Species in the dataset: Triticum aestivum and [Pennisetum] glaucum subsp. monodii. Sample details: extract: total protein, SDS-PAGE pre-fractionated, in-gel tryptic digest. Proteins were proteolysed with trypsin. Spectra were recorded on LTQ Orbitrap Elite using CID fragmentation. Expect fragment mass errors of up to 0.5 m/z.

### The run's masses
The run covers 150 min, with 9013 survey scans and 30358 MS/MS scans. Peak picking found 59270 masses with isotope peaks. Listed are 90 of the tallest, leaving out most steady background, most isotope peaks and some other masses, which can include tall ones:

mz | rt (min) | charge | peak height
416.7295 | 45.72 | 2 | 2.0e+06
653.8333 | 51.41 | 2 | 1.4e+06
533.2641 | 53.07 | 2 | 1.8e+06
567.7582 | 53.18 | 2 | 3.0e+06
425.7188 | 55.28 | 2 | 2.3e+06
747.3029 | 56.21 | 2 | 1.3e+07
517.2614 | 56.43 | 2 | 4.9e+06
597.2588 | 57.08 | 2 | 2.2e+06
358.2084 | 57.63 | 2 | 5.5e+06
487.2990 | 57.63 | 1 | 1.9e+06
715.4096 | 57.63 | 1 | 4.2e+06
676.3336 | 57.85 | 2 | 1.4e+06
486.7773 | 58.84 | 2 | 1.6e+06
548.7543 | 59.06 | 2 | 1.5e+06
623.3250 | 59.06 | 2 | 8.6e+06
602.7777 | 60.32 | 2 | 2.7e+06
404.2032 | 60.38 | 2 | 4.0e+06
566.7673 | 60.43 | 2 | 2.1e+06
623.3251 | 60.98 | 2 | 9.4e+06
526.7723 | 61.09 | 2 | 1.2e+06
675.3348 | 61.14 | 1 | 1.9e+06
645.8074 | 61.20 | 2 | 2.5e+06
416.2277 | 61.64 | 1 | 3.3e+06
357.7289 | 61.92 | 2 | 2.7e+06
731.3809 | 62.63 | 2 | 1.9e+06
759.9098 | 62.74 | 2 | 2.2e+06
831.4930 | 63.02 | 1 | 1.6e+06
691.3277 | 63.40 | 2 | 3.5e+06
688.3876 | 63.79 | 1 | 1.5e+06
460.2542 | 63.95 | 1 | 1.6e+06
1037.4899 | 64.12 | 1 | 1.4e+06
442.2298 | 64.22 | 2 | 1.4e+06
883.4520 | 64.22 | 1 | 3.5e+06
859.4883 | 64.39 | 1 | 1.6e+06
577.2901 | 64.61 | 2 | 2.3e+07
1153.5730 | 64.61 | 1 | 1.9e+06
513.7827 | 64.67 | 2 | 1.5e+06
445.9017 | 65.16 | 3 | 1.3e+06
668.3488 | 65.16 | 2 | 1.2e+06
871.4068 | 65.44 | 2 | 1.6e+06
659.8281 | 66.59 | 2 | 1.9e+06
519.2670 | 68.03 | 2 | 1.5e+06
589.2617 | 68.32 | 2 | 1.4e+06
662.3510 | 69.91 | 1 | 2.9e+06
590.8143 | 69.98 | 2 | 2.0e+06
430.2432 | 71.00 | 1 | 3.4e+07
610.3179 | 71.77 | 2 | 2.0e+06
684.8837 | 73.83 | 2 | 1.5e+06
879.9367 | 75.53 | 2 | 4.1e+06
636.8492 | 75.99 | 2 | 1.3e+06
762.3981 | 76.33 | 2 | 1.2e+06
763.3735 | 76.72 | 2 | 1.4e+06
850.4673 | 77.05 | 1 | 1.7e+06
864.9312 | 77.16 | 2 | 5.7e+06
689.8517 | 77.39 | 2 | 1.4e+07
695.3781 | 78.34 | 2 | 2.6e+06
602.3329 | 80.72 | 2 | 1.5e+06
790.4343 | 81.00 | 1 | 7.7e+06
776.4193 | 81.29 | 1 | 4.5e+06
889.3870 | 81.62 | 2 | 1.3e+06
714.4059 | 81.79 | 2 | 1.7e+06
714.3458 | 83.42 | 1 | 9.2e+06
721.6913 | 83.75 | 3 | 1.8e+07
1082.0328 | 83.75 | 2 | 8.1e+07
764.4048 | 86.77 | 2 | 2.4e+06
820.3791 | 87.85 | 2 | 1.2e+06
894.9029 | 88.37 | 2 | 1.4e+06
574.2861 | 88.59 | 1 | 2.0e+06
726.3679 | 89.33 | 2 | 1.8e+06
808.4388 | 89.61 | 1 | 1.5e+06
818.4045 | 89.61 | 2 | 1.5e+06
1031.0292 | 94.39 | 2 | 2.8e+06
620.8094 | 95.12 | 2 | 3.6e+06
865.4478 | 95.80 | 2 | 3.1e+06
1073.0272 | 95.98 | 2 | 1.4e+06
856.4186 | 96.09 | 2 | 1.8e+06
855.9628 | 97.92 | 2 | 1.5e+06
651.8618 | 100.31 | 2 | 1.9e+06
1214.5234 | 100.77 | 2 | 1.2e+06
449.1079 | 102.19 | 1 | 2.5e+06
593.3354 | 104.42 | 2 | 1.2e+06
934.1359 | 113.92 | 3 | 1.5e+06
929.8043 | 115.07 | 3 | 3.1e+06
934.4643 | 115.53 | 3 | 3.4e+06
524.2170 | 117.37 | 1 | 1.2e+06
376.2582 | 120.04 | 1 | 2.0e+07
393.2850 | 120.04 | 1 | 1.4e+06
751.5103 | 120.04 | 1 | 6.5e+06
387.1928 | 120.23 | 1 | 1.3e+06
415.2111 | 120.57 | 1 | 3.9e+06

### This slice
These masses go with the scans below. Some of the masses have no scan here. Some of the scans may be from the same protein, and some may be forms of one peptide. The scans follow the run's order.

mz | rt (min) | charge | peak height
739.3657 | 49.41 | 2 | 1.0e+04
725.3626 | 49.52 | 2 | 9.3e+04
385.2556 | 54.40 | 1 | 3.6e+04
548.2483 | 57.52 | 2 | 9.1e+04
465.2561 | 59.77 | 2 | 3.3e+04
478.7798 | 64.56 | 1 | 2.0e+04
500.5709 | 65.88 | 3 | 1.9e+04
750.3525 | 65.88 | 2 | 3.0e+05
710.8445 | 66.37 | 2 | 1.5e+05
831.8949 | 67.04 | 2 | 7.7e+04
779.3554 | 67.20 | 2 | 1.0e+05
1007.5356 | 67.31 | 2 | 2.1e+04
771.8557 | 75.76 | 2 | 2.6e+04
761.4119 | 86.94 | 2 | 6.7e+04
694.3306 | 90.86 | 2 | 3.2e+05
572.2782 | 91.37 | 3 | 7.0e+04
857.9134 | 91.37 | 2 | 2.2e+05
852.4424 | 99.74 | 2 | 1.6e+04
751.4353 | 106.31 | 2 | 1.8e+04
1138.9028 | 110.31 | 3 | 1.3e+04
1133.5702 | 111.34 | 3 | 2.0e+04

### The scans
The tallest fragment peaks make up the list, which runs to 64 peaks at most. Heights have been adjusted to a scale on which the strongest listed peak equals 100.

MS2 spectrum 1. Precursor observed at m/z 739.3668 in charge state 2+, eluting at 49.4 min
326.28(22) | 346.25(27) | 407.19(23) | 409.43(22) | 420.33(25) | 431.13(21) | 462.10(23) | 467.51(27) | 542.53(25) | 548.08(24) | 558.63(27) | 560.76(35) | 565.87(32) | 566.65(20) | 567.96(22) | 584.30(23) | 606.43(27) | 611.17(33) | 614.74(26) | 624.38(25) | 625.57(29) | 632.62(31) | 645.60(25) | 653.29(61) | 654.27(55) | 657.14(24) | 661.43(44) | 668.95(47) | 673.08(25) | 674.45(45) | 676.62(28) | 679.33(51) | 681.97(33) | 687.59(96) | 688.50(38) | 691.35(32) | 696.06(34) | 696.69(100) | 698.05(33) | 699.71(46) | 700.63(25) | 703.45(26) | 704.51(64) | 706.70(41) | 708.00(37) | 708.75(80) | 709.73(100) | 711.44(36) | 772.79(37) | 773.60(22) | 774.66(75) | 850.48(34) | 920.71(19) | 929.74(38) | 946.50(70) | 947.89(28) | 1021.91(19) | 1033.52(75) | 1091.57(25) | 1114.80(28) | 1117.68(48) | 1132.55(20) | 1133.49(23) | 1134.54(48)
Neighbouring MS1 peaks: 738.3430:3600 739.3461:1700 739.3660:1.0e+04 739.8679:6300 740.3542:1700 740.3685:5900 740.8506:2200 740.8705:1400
Fragment assignments: 346.25: y(2)+ | 687.59: y(6)+ | 774.66: y(7)+ | 946.50: y(9)+ | 1033.52: y(10)+ | 1134.54: y(11)+ | 567.96: y(11)++ | 632.62: y(12)++ | 704.51: b(7)+ | 1132.55: b(12)+ | 326.28: b(3)-H2O+ | 688.50: y(6)+ iso1
Sequence: LTETSGDSGANVK[Carbamyl]R [probable]

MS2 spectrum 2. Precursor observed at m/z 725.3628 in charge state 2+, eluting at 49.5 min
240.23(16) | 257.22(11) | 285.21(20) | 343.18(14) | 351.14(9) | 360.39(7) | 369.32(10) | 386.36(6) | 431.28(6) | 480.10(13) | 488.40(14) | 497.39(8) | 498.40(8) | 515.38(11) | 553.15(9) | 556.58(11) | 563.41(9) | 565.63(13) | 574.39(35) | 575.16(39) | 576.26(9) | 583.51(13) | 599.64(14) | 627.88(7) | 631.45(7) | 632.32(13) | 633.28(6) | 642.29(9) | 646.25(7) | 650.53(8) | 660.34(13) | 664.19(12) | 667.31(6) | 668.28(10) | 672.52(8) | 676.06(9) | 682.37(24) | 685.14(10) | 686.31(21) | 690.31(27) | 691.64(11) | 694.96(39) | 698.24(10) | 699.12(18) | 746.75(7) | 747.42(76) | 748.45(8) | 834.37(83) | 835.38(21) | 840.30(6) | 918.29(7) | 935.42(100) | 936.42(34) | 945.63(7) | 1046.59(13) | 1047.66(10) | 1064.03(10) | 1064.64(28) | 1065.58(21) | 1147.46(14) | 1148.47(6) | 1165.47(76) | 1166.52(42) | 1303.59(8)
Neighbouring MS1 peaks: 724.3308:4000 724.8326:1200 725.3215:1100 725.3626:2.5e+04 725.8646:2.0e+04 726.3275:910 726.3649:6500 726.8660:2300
Fragment assignments: 360.39: y(3)+ | 431.28: y(4)+ | 488.40: y(5)+ | 575.16: y(6)+ | 690.31: y(7)+ | 747.42: y(8)+ | 834.37: y(9)+ | 935.42: y(10)+ | 1165.47: y(12)+ | 583.51: y(12)++ | 285.21: b(2)+ | 386.36: b(3)+ | 515.38: b(4)+ | 1303.59: b(13)+ | 343.18: y(3)-NH3+ | 918.29: y(10)-NH3+ | 1147.46: y(12)-H2O+ | 574.39: y(12)-H2O++ | 369.32: b(3)-NH3+ | 497.39: b(4)-H2O+ | 686.31: b(6)-NH3+ | 257.22: a(2)+ | 576.26: y(6)+ iso1 | 748.45: y(8)+ iso1 | 835.38: y(9)+ iso1 | 936.42: y(10)+ iso1 | 1166.52: y(12)+ iso1
Sequence: K[Carbamyl]LTETSGDSGANVK [favoured]; else [Carbamyl]-KLTETSGDSGANVK [outside chance]

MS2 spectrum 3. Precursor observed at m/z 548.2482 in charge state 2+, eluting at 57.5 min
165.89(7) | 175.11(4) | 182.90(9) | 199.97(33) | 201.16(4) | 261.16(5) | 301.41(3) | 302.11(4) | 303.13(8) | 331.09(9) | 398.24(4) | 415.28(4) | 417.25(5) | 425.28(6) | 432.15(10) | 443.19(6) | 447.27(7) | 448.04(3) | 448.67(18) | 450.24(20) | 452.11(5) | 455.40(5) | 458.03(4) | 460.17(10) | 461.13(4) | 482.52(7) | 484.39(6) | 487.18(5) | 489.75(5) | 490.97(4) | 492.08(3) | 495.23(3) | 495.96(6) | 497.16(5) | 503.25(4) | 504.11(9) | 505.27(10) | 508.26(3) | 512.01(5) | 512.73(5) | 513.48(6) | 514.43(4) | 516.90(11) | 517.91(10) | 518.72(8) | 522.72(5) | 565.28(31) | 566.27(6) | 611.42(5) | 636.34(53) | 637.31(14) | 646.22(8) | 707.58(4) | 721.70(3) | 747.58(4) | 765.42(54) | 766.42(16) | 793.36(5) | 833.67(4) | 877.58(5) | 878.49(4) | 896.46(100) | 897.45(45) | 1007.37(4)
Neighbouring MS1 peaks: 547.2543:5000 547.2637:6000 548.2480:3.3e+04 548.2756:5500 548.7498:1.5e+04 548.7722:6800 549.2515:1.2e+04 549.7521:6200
Fragment assignments: 175.11: y(1)+ | 450.24: y(3)+ | 565.28: y(4)+ | 636.34: y(5)+ | 765.42: y(6)+ | 896.46: y(7)+ | 448.67: y(7)++ | 512.73: y(8)++ | 199.97: b(2)+ | 331.09: b(3)+ | 460.17: b(4)+ | 646.22: b(6)+ | 793.36: b(7)+ | 1007.37: y(8)-NH3+ | 443.19: b(4)-NH3+ | 503.25: a(5)+ | 303.13: y(2)+ or a(3)+ | 432.15: a(4)+ or y(3)-H2O+ | 461.13: b(4)+ iso1 | 566.27: y(4)+ iso1 | 637.31: y(5)+ iso1 | 766.42: y(6)+ iso1 | 897.45: y(7)+ iso1
Sequence: AQMEADFQR [secure]

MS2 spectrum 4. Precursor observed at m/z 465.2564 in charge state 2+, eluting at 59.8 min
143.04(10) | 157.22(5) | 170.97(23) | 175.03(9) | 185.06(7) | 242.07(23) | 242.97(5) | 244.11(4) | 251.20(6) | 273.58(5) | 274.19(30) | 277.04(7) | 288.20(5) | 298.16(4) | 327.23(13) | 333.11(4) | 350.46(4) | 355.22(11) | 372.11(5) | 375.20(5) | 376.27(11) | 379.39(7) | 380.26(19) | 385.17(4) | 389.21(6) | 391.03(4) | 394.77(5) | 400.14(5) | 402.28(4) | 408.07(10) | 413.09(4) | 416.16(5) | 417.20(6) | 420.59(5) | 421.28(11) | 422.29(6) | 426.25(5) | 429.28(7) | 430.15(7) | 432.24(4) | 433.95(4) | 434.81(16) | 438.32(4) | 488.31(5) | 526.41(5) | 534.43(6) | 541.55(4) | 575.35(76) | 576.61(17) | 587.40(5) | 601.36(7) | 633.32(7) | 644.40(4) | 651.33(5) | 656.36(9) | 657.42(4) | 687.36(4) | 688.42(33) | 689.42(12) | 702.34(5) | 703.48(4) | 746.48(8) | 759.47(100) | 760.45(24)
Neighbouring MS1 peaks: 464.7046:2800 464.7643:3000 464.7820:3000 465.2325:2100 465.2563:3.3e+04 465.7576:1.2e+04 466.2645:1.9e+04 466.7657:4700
Fragment assignments: 175.03: y(1)+ | 274.19: y(2)+ | 389.21: y(3)+ | 575.35: y(5)+ | 688.42: y(6)+ | 759.47: y(7)+ | 380.26: y(7)++ | 170.97: b(2)+ | 242.07: b(3)+ | 355.22: b(4)+ | 656.36: b(7)+ | 143.04: a(2)+ | 327.23: a(4)+ | 657.42: b(7)+ iso1 | 689.42: y(6)+ iso1 | 760.45: y(7)+ iso1
Sequence: AVAIDADVR [uncertain]; else AVALDADVR [uncertain]

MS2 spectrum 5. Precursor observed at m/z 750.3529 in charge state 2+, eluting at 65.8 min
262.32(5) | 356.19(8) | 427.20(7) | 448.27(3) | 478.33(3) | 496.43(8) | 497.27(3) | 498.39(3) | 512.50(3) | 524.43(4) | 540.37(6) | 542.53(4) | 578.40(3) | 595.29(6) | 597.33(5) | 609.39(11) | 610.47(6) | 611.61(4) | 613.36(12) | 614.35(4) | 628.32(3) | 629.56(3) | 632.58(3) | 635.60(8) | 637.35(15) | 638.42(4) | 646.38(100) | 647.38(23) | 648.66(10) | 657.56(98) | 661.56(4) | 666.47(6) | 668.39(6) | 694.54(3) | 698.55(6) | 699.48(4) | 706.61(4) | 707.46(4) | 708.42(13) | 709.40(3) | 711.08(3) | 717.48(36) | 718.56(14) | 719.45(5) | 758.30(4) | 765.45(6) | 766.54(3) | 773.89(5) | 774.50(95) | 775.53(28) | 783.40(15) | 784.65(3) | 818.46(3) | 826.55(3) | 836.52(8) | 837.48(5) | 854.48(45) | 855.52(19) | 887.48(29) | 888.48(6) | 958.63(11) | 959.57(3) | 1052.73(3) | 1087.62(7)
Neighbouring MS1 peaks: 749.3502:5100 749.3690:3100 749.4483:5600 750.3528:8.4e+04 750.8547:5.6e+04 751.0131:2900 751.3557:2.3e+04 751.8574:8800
Fragment assignments: 262.32: y(2)+ | 448.27: y(4)+ | 646.38: y(6)+ | 717.48: y(7)+ | 774.50: y(8)+ | 887.48: y(9)+ | 958.63: y(10)+ | 1087.62: y(11)+ | 657.56: y(13)++ | 613.36: b(6)+ | 783.40: b(8)+ | 854.48: b(9)+ | 628.32: y(6)-H2O+ | 595.29: b(6)-H2O+ | 708.42: b(7)-H2O+ | 765.45: b(8)-H2O+ | 836.52: b(9)-H2O+ | 614.35: b(6)+ iso1 | 647.38: y(6)+ iso1 | 709.40: b(7)-H2O+ iso1 | 718.56: y(7)+ iso1 | 766.54: b(8)-H2O+ iso1 | 775.53: y(8)+ iso1 | 837.48: b(9)-H2O+ iso1 | 855.52: b(9)+ iso1 | 888.48: y(9)+ iso1 | 959.57: y(10)+ iso1
Sequence: DAPEEALGAPTGESR [secure]

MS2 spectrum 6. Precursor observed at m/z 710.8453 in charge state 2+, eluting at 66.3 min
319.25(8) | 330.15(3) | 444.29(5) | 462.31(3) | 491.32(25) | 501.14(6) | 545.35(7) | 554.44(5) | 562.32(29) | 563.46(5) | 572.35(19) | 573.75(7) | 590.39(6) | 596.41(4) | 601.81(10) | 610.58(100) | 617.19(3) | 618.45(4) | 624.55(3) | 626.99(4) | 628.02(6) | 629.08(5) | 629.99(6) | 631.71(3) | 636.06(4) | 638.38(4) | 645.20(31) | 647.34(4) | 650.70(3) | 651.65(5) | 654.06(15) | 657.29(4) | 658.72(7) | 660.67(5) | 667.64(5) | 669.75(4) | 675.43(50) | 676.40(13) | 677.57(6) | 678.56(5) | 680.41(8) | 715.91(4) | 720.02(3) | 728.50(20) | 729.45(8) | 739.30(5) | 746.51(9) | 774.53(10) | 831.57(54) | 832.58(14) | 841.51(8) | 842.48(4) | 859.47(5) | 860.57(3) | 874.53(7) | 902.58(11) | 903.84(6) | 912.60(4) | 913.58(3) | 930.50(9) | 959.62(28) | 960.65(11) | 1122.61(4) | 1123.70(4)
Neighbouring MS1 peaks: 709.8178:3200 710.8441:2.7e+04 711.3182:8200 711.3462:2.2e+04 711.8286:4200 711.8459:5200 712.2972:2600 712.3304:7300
Fragment assignments: 319.25: y(3)+ | 491.32: y(5)+ | 562.32: y(6)+ | 675.43: y(7)+ | 774.53: y(8)+ | 831.57: y(9)+ | 902.58: y(10)+ | 959.62: y(11)+ | 1122.61: y(12)+ | 610.58: y(13)++ | 654.06: y(14)++ | 462.31: b(5)+ | 590.39: b(7)+ | 647.34: b(8)+ | 746.51: b(9)+ | 859.47: b(10)+ | 930.50: b(11)+ | 545.35: y(6)-NH3+ | 645.20: y(14)-H2O++ | 444.29: b(5)-H2O+ | 572.35: b(7)-H2O+ | 728.50: b(9)-H2O+ | 841.51: b(10)-H2O+ | 912.60: b(11)-H2O+ | 563.46: y(6)+ iso1 | 676.40: y(7)+ iso1 | 729.45: b(9)-H2O+ iso1 | 832.58: y(9)+ iso1 | 842.48: b(10)-H2O+ iso1 | 860.57: b(10)+ iso1 | 960.65: y(11)+ iso1
Sequence: GGSPYGAGVLAGDGSR [secure]

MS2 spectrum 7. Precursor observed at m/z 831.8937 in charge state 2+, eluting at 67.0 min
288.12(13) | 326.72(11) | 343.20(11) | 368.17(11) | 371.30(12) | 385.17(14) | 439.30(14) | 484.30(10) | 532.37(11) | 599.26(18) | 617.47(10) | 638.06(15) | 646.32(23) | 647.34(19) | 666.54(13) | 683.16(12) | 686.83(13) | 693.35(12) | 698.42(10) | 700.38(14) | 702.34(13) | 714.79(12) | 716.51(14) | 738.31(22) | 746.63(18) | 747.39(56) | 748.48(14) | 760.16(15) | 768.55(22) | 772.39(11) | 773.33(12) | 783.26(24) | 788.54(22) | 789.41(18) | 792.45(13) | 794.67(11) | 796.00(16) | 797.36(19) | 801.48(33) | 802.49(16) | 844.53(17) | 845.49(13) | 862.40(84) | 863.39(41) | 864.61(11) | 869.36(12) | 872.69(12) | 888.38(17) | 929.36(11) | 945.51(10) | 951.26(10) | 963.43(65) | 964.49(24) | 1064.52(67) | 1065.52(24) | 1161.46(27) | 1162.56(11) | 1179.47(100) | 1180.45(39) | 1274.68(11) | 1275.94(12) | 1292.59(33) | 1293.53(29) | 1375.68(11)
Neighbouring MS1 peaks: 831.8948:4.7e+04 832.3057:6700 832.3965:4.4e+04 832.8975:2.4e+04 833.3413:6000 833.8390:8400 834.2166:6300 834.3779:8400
Fragment assignments: 288.12: y(2)+ | 532.37: y(4)+ | 646.32: y(5)+ | 747.39: y(6)+ | 862.40: y(7)+ | 963.43: y(8)+ | 1064.52: y(9)+ | 1179.47: y(10)+ | 1292.59: y(11)+ | 371.30: b(4)+ | 484.30: b(5)+ | 599.26: b(6)+ | 700.38: b(7)+ | 801.48: b(8)+ | 1375.68: b(13)+ | 343.20: a(4)+ | 748.48: y(6)+ iso1 | 802.49: b(8)+ iso1 | 863.39: y(7)+ iso1 | 964.49: y(8)+ iso1 | 1065.52: y(9)+ iso1 | 1180.45: y(10)+ iso1 | 1293.53: y(11)+ iso1
Sequence: VAAELDTTDTNEDLR [secure]

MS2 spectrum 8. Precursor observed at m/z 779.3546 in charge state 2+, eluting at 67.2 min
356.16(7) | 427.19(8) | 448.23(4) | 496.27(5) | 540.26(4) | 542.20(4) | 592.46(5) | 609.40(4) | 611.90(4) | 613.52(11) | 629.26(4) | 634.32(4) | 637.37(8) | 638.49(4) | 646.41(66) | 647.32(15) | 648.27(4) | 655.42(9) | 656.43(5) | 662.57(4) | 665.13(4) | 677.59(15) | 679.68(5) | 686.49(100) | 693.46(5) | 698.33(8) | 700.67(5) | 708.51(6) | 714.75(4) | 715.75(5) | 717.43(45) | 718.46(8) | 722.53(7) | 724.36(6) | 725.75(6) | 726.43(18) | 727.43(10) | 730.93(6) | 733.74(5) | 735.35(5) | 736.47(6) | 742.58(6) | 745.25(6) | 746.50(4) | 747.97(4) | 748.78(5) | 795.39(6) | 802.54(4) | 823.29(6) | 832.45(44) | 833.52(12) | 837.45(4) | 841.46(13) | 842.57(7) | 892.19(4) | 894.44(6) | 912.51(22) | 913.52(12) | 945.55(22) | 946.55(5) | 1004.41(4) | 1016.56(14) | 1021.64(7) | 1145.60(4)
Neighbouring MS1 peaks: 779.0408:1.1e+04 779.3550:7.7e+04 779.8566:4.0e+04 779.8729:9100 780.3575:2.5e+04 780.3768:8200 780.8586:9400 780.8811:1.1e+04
Fragment assignments: 448.23: y(4)+ | 646.41: y(6)+ | 717.43: y(7)+ | 832.45: y(8)+ | 945.55: y(9)+ | 1016.56: y(10)+ | 1145.60: y(11)+ | 686.49: y(13)++ | 542.20: b(5)+ | 613.52: b(6)+ | 726.43: b(7)+ | 841.46: b(8)+ | 912.51: b(9)+ | 677.59: y(13)-H2O++ | 894.44: b(9)-H2O+ | 698.33: a(7)+ | 647.32: y(6)+ iso1 | 718.46: y(7)+ iso1 | 727.43: b(7)+ iso1 | 833.52: y(8)+ iso1 | 842.57: b(8)+ iso1 | 913.52: b(9)+ iso1 | 946.55: y(9)+ iso1
Sequence: DAPEEALDAPTGESR [secure]

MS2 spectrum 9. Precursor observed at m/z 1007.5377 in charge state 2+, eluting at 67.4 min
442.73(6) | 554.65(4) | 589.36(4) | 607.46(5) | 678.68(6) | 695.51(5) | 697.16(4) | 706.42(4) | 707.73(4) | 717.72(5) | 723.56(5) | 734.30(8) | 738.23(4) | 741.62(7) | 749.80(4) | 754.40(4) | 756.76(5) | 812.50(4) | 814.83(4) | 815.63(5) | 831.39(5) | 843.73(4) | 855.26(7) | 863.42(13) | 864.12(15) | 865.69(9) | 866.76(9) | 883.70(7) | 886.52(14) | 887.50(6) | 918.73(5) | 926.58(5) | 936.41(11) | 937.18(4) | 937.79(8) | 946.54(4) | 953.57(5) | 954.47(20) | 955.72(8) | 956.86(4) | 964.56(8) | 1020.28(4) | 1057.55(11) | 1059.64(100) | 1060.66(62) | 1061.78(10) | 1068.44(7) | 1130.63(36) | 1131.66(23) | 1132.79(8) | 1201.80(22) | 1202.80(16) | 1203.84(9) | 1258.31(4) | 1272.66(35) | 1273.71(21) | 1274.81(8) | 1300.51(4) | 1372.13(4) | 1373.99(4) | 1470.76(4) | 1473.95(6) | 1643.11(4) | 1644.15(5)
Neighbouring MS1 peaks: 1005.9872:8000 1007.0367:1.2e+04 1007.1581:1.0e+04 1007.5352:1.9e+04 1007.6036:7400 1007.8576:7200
Fragment assignments: 1059.64: y(11)+ | 1130.63: y(12)+ | 1201.80: y(13)+ | 1272.66: y(14)+ | 886.52: y(19)++ | 741.62: b(7)+ | 812.50: b(8)+ | 883.70: b(9)+ | 954.47: b(10)+ | 1470.76: b(16)+ | 723.56: b(7)-H2O+ | 865.69: b(9)-H2O+ | 936.41: b(10)-H2O+ | 926.58: a(10)+ | 1060.66: y(11)+ iso1 | 1131.66: y(12)+ iso1 | 1202.80: y(13)+ iso1 | 1273.71: y(14)+ iso1
Sequence: QLPTTTVAAAPSSSSATAVPR as its M+1 isotope [probable]

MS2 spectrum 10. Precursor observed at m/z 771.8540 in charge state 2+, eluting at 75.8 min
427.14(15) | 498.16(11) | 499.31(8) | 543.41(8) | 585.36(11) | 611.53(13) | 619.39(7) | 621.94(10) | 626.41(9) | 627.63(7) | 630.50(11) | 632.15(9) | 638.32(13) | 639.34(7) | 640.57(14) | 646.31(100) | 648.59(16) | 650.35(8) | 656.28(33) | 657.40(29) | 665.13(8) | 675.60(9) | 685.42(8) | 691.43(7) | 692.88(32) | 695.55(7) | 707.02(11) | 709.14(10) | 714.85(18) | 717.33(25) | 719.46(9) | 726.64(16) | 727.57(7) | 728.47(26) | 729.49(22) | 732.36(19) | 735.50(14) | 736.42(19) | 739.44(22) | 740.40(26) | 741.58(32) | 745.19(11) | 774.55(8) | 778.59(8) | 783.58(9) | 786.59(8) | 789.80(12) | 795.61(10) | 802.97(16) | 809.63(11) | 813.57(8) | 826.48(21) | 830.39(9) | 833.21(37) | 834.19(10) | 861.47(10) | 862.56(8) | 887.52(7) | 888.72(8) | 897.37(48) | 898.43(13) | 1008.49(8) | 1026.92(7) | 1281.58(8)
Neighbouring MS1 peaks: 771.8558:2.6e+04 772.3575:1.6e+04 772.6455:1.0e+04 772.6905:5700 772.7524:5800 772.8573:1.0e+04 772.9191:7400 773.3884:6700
Compared with scan 5, this peptide measures about 43.00 Da heavier. Shared peaks include that scan's y(6)+, y(7)+ and y(9)+. Moved by the same mass: that scan's b(6)+ to 656.28, b(8)+ to 826.48, b(9)+ to 897.37.
Fragment assignments: 646.31: y(6)+ | 717.33: y(7)+ | 887.52: y(9)+ | 692.88: y(14)++ | 585.36: b(5)+ | 656.28: b(6)+ | 826.48: b(8)+ | 897.37: b(9)+ | 1281.58: b(13)+ | 638.32: b(6)-H2O+ | 639.34: b(6)-H2O+ iso1 | 898.43: b(9)+ iso1
Sequence: [Carbamyl]-DAPEEALGAPTGESR [probable]

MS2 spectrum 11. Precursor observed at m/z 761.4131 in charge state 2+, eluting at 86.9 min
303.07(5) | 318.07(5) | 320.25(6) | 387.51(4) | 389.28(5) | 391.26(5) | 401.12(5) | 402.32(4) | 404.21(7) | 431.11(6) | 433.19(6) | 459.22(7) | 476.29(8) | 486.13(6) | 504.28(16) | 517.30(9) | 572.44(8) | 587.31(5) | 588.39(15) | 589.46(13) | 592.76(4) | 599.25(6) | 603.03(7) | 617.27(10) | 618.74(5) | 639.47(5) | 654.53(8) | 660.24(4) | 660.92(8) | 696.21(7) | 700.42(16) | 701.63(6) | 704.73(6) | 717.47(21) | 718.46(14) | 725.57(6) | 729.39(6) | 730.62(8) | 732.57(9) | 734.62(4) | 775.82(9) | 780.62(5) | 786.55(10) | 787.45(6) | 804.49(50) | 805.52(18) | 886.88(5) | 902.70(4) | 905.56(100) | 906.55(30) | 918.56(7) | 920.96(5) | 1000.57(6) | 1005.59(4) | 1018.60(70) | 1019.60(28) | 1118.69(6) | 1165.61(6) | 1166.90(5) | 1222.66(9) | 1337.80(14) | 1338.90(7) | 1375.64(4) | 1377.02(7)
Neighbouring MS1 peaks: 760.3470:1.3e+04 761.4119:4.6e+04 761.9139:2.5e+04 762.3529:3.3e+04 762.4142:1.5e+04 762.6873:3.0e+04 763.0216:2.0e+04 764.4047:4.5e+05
Fragment assignments: 404.21: y(4)+ | 517.30: y(5)+ | 588.39: y(6)+ | 717.47: y(7)+ | 804.49: y(8)+ | 905.56: y(9)+ | 1018.60: y(10)+ | 1165.61: y(11)+ | 1222.66: y(12)+ | 1337.80: y(13)+ | 504.28: b(5)+ | 617.27: b(6)+ | 1005.59: b(10)+ | 1118.69: b(11)+ | 1375.64: b(14)+ | 786.55: y(8)-H2O+ | 1000.57: y(10)-H2O+ | 476.29: a(5)+ | 700.42: b(7)-H2O+ or y(7)-NH3+ | 906.55: y(9)+ iso1 | 1019.60: y(10)+ iso1 | 1338.90: y(13)+ iso1
Sequence: IADGFLTSEALTGVK [secure]

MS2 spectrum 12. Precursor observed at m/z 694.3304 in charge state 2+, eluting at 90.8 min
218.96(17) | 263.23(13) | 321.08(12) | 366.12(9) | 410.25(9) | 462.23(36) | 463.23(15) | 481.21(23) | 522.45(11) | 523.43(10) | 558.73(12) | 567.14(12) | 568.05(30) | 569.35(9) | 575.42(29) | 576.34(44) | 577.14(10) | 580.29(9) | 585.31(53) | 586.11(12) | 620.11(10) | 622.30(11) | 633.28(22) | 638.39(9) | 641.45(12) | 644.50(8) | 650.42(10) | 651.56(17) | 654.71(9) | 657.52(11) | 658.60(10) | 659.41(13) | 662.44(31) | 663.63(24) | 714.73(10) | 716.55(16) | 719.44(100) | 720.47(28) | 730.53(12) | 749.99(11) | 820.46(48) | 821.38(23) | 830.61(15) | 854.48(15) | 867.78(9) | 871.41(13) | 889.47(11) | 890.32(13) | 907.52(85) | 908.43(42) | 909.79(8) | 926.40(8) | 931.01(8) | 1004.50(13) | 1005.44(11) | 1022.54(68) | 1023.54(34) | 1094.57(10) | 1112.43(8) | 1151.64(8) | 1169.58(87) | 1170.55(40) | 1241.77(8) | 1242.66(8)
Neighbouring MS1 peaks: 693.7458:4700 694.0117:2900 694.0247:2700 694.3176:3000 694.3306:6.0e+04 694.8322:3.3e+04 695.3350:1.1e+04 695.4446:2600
Fragment assignments: 462.23: y(3)+ | 575.42: y(4)+ | 662.44: y(5)+ | 719.44: y(6)+ | 820.46: y(7)+ | 907.52: y(8)+ | 1022.54: y(9)+ | 1169.58: y(10)+ | 585.31: y(10)++ | 366.12: b(3)+ | 481.21: b(4)+ | 926.40: b(9)+ | 1112.43: b(10)+ | 889.47: y(8)-H2O+ | 1004.50: y(9)-H2O+ | 576.34: y(10)-H2O++ | 1094.57: b(10)-H2O+ | 720.47: y(6)+ iso1 | 821.38: y(7)+ iso1 | 908.43: y(8)+ iso1 | 1023.54: y(9)+ iso1 | 1170.55: y(10)+ iso1
Sequence: AFFDSTGSLWEK [secure]

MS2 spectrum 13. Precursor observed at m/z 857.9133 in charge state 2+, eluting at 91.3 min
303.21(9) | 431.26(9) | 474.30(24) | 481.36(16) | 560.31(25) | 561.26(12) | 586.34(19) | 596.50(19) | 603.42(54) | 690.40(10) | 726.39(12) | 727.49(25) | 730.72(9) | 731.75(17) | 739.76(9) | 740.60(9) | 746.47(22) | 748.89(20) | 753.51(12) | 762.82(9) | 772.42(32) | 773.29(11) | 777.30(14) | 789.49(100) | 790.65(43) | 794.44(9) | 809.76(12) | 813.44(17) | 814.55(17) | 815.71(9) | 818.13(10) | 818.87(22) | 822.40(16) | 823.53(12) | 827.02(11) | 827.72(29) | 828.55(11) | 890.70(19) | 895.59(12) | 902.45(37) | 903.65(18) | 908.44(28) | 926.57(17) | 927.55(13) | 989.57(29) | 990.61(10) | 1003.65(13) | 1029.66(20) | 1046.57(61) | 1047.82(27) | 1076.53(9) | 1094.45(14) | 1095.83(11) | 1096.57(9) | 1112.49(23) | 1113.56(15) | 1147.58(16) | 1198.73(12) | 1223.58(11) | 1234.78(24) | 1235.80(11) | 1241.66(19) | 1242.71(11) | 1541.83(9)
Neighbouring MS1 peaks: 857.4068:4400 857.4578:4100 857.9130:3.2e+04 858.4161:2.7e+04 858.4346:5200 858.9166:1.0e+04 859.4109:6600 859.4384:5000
Against scan 12, this peptide measures about 327.17 Da heavier. Recurring here: that scan's b(4)+, b(9)+ and b(10)+. Moved by the same mass: that scan's y(3)+ to 789.49 (y(5)+ here), y(4)+ to 902.45 (y(6)+ here), y(5)+ to 989.57 (y(7)+ here), y(6)+ to 1046.57 (y(8)+ here), y(7)+ to 1147.58 (y(9)+ here).
Fragment assignments: 303.21: y(2)+ | 474.30: y(3)+ | 603.42: y(4)+ | 789.49: y(5)+ | 902.45: y(6)+ | 989.57: y(7)+ | 1046.57: y(8)+ | 1147.58: y(9)+ | 1234.78: y(10)+ | 748.89: y(12)++ | 481.36: b(4)+ | 726.39: b(7)+ | 813.44: b(8)+ | 926.57: b(9)+ | 1112.49: b(10)+ | 1241.66: b(11)+ | 586.34: y(4)-NH3+ | 772.42: y(5)-NH3+ | 908.44: b(9)-H2O+ | 1223.58: b(11)-H2O+ | 773.29: y(5)-NH3+ iso1 | 790.65: y(5)+ iso1 | 927.55: b(9)+ iso1 | 990.61: y(7)+ iso1 | 1113.56: b(10)+ iso1 | 1235.80: y(10)+ iso1 | 1242.71: b(11)+ iso1
Sequence: AFFDSTGSLWEK[Carbamyl]QR [probable]

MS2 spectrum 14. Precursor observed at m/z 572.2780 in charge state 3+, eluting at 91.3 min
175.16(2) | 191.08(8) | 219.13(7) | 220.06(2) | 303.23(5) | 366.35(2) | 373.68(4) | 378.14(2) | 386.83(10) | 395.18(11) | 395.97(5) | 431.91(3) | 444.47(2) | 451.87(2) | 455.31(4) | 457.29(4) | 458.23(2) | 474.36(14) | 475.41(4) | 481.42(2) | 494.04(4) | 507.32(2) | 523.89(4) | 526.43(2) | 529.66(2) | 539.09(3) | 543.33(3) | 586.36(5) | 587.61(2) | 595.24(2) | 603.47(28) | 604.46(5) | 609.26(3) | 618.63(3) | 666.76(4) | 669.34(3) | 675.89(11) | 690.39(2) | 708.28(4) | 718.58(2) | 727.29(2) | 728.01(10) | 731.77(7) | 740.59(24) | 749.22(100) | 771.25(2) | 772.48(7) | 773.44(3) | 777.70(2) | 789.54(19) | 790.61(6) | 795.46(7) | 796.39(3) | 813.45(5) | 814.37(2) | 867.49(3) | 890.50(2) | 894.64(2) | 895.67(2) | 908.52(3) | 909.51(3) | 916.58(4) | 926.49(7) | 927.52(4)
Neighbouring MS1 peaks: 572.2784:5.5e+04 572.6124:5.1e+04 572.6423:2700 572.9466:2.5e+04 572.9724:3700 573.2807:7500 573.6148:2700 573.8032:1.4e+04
Same neutral mass as scan 13, in a different charge state and at about the same time. Shared peaks include scan 13's b(4)+, b(8)+, b(9)+, y(2)+, y(3)+, y(4)+, y(5)+ and y(12)++.
Fragment assignments: 175.16: y(1)+ | 303.23: y(2)+ | 474.36: y(3)+ | 603.47: y(4)+ | 789.54: y(5)+ | 395.18: y(5)++ | 523.89: y(8)++ | 749.22: y(12)++ | 219.13: b(2)+ | 366.35: b(3)+ | 481.42: b(4)+ | 669.34: b(6)+ | 813.45: b(8)+ | 926.49: b(9)+ | 457.29: y(3)-NH3+ | 586.36: y(4)-NH3+ | 772.48: y(5)-NH3+ | 908.52: b(9)-H2O+ | 475.41: y(3)+ iso1 | 604.46: y(4)+ iso1 | 773.44: y(5)-NH3+ iso1 | 790.61: y(5)+ iso1 | 814.37: b(8)+ iso1 | 927.52: b(9)+ iso1
Sequence: AFFDSTGSLWEK[Carbamyl]QR [probable]

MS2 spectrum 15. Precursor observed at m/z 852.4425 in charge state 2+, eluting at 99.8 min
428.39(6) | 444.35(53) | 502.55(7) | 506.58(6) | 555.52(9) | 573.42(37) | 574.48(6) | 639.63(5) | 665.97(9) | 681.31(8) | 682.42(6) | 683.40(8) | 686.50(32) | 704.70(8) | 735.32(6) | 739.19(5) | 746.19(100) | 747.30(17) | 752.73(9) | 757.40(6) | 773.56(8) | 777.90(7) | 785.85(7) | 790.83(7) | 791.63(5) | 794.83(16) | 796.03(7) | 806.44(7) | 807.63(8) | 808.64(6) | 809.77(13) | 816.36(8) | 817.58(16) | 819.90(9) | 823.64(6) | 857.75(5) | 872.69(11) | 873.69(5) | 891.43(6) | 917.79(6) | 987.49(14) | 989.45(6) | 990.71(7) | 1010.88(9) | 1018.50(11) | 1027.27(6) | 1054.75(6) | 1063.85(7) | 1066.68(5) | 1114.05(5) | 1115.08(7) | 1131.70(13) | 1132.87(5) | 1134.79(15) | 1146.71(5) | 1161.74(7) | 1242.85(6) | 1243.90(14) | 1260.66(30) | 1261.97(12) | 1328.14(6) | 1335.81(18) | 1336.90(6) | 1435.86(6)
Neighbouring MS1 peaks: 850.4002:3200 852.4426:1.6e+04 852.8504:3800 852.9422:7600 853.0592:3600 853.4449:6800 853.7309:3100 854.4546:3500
Fragment assignments: 444.35: y(4)+ | 573.42: y(5)+ | 686.50: y(6)+ | 872.69: y(7)+ | 987.49: y(8)+ | 1134.79: y(9)+ | 1335.81: y(11)+ | 1018.50: b(9)+ | 1131.70: b(10)+ | 1260.66: b(11)+ | 555.52: y(5)-H2O+ | 1242.85: b(11)-H2O+ | 574.48: y(5)+ iso1 | 873.69: y(7)+ iso1 | 1132.87: b(10)+ iso1 | 1336.90: y(11)+ iso1
Sequence: GVLVNSFDWLEPTAR [secure]

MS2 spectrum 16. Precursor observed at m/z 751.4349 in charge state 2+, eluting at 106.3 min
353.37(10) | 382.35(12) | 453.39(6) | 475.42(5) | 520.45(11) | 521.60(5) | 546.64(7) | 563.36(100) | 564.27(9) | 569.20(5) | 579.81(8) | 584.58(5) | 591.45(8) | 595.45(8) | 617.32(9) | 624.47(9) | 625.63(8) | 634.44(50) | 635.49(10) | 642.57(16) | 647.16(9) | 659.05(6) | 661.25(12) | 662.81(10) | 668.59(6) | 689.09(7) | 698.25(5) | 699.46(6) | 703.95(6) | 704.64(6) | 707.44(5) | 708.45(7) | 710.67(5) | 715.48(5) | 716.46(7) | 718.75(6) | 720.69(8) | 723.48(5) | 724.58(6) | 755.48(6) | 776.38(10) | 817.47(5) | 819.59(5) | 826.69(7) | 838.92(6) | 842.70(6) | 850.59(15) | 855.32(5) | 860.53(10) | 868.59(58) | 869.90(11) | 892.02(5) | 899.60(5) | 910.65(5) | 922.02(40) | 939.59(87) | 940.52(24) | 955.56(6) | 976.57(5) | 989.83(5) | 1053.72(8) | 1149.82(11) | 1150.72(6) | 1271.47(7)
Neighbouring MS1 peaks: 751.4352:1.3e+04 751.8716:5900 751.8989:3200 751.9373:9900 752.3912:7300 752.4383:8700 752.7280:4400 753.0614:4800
Fragment assignments: 353.37: y(2)+ | 563.36: y(4)+ | 634.44: y(5)+ | 860.53: y(7)+ | 755.48: b(7)+ | 868.59: b(8)+ | 939.59: b(9)+ | 1149.82: b(11)+ | 661.25: b(12)++ | 617.32: y(5)-NH3+ | 382.35: b(4)-H2O+ | 624.47: b(6)-H2O+ | 850.59: b(8)-H2O+ | 564.27: y(4)+ iso1 | 635.49: y(5)+ iso1 | 940.52: b(9)+ iso1 | 1150.72: b(11)+ iso1
Sequence: LGTQLEILAPIK[Carbamyl]Y [probable]

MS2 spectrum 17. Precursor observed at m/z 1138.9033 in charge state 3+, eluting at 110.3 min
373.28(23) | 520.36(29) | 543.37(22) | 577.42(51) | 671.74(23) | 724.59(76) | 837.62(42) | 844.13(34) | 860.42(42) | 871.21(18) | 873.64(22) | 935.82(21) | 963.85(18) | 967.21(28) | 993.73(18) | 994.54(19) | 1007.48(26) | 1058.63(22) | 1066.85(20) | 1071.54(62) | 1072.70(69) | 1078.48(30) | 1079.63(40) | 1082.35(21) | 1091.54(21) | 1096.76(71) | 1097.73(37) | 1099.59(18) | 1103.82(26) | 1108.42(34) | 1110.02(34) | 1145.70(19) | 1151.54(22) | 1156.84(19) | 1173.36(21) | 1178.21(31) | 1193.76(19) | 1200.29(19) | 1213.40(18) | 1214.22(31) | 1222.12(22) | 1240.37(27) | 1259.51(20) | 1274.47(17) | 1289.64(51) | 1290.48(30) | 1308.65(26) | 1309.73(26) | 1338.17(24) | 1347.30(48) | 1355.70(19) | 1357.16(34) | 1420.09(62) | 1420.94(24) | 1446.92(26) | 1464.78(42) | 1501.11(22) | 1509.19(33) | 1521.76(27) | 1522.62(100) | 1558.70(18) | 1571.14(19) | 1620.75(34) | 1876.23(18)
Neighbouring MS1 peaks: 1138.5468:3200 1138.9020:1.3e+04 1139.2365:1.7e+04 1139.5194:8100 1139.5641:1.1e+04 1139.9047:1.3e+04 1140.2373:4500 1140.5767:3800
Fragment assignments: -
Sequence: unidentified

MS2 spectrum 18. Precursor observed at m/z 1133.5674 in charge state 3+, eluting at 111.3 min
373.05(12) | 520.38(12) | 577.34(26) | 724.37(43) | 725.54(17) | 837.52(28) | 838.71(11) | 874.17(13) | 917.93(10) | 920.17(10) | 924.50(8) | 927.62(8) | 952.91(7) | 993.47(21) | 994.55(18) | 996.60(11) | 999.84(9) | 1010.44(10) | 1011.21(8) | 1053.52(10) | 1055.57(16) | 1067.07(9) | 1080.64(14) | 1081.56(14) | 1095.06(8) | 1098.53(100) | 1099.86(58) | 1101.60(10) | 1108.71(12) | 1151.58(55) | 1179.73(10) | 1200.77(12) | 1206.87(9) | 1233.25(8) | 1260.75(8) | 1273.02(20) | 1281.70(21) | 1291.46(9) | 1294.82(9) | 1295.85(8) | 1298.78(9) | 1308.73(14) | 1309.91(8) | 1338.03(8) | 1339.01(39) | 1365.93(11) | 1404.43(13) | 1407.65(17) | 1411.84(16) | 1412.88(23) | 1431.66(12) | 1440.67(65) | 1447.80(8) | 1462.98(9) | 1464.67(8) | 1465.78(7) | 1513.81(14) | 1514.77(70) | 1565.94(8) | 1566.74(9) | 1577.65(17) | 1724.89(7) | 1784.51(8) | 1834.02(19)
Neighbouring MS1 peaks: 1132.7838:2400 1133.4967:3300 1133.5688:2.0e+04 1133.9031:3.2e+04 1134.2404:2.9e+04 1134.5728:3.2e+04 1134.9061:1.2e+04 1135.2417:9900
Fragment assignments: 373.05: y(3)+ | 520.38: y(4)+ | 577.34: y(5)+ | 724.37: y(6)+ | 837.52: y(7)+ | 993.47: y(9)+ | 1108.71: y(10)+ | 1179.73: y(11)+ | 1308.73: y(12)+ | 1834.02: y(17)+ | 917.93: y(17)++ | 952.91: y(18)++ | 996.60: y(19)++ | 1053.52: y(20)++ | 1151.58: y(22)++ | 1200.77: y(23)++ | 1098.53: b(10)+ | 1294.82: b(12)+ | 1407.65: b(13)+ | 1565.94: b(15)+ | 1281.70: b(25)++ | 1338.03: b(26)++ | 1411.84: b(27)++ | 1440.67: b(28)++ | 1513.81: b(29)++ | 1080.64: b(10)-H2O+ | 1081.56: b(10)-NH3+ | 1101.60: b(21)-H2O++ | 725.54: y(6)+ iso1 | 838.71: y(7)+ iso1 | 1295.85: b(12)+ iso1 | 1309.91: y(12)+ iso1
Sequence: MQAPSK[Carbamyl]DPTVPVISAPADLEEADGVLFGFPTR [favoured]; else [Carbamyl]-MQAPSKDPTVPVISAPADLEEADGVLFGFPTR [outside chance]

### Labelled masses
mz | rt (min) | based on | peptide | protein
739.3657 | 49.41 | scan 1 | LTETSGDSGANVK[Carbamyl]R | V-type proton ATPase subunit G (A0A9R1JHY9)
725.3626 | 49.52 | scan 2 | K[Carbamyl]LTETSGDSGANVK (site uncertain) | V-type proton ATPase subunit G (A0A9R1JHY9)
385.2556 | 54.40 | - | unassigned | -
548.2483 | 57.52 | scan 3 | AQMEADFQR | V-type proton ATPase subunit G (A0A9R1JHY9)
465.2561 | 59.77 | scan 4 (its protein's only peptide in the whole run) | AVAIDADVR (I or L uncertain) | TMPIT-like protein (A0A9R1LFC0) (rests on one peptide)
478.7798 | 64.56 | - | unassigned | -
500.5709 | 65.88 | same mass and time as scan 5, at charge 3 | DAPEEALGAPTGESR | a variant or close relative of NAD(P)H dehydrogenase (quinone) (A0A3B5XXJ2)
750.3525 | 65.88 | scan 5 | DAPEEALGAPTGESR | a variant or close relative of NAD(P)H dehydrogenase (quinone) (A0A3B5XXJ2)
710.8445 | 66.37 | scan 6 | GGSPYGAGVLAGDGSR | NAD(P)H dehydrogenase (quinone) (A0A3B5XXJ2)
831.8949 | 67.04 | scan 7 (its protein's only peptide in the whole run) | VAAELDTTDTNEDLR | non-specific serine/threonine protein kinase (A0A3B6LLC9) (rests on one peptide)
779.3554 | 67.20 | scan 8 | DAPEEALDAPTGESR | NAD(P)H dehydrogenase (quinone) (A0A3B5XXJ2)
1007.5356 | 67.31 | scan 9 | QLPTTTVAAAPSSSSATAVPR as its M+1 isotope | a variant or close relative of NAD(P)H dehydrogenase (quinone) (A0A3B5XXJ2)
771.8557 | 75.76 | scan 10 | [Carbamyl]-DAPEEALGAPTGESR | a variant or close relative of NAD(P)H dehydrogenase (quinone) (A0A3B5XXJ2)
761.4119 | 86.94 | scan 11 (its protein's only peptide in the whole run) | IADGFLTSEALTGVK | Aspergillus nuclease S1 (A0A481S258) (rests on one peptide)
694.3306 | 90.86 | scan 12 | AFFDSTGSLWEK | NAD(P)H dehydrogenase (quinone) (A0A3B5XXJ2)
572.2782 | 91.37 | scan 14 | AFFDSTGSLWEK[Carbamyl]QR | NAD(P)H dehydrogenase (quinone) (A0A3B5XXJ2)
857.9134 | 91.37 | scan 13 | AFFDSTGSLWEK[Carbamyl]QR | NAD(P)H dehydrogenase (quinone) (A0A3B5XXJ2)
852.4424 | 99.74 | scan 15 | GVLVNSFDWLEPTAR | Glycosyltransferase (A0A3B5Z234)
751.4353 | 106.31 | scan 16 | LGTQLEILAPIK[Carbamyl]Y | Ribosomal protein L13a (Q5I7L1)
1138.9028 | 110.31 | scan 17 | unassigned | -
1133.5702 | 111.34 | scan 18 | MQAPSK[Carbamyl]DPTVPVISAPADLEEADGVLFGFPTR (site uncertain) | NAD(P)H dehydrogenase (quinone) (A0A3B5XXJ2)

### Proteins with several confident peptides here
- Scans 1, 2 and 3: 3 peptides of V-type proton ATPase subunit G (CAMPLR22A2D_LOCUS4361, A0A9R1JHY9, Triticum aestivum). These scans cover residues 51-74 of its 110 residues.
- Scans 5, 6, 8, 9, 10, 12, 13, 14 and 18: 7 peptides of NAD(P)H dehydrogenase (quinone) (LOC123043477, A0A3B5XXJ2, Triticum aestivum) or of its close relatives.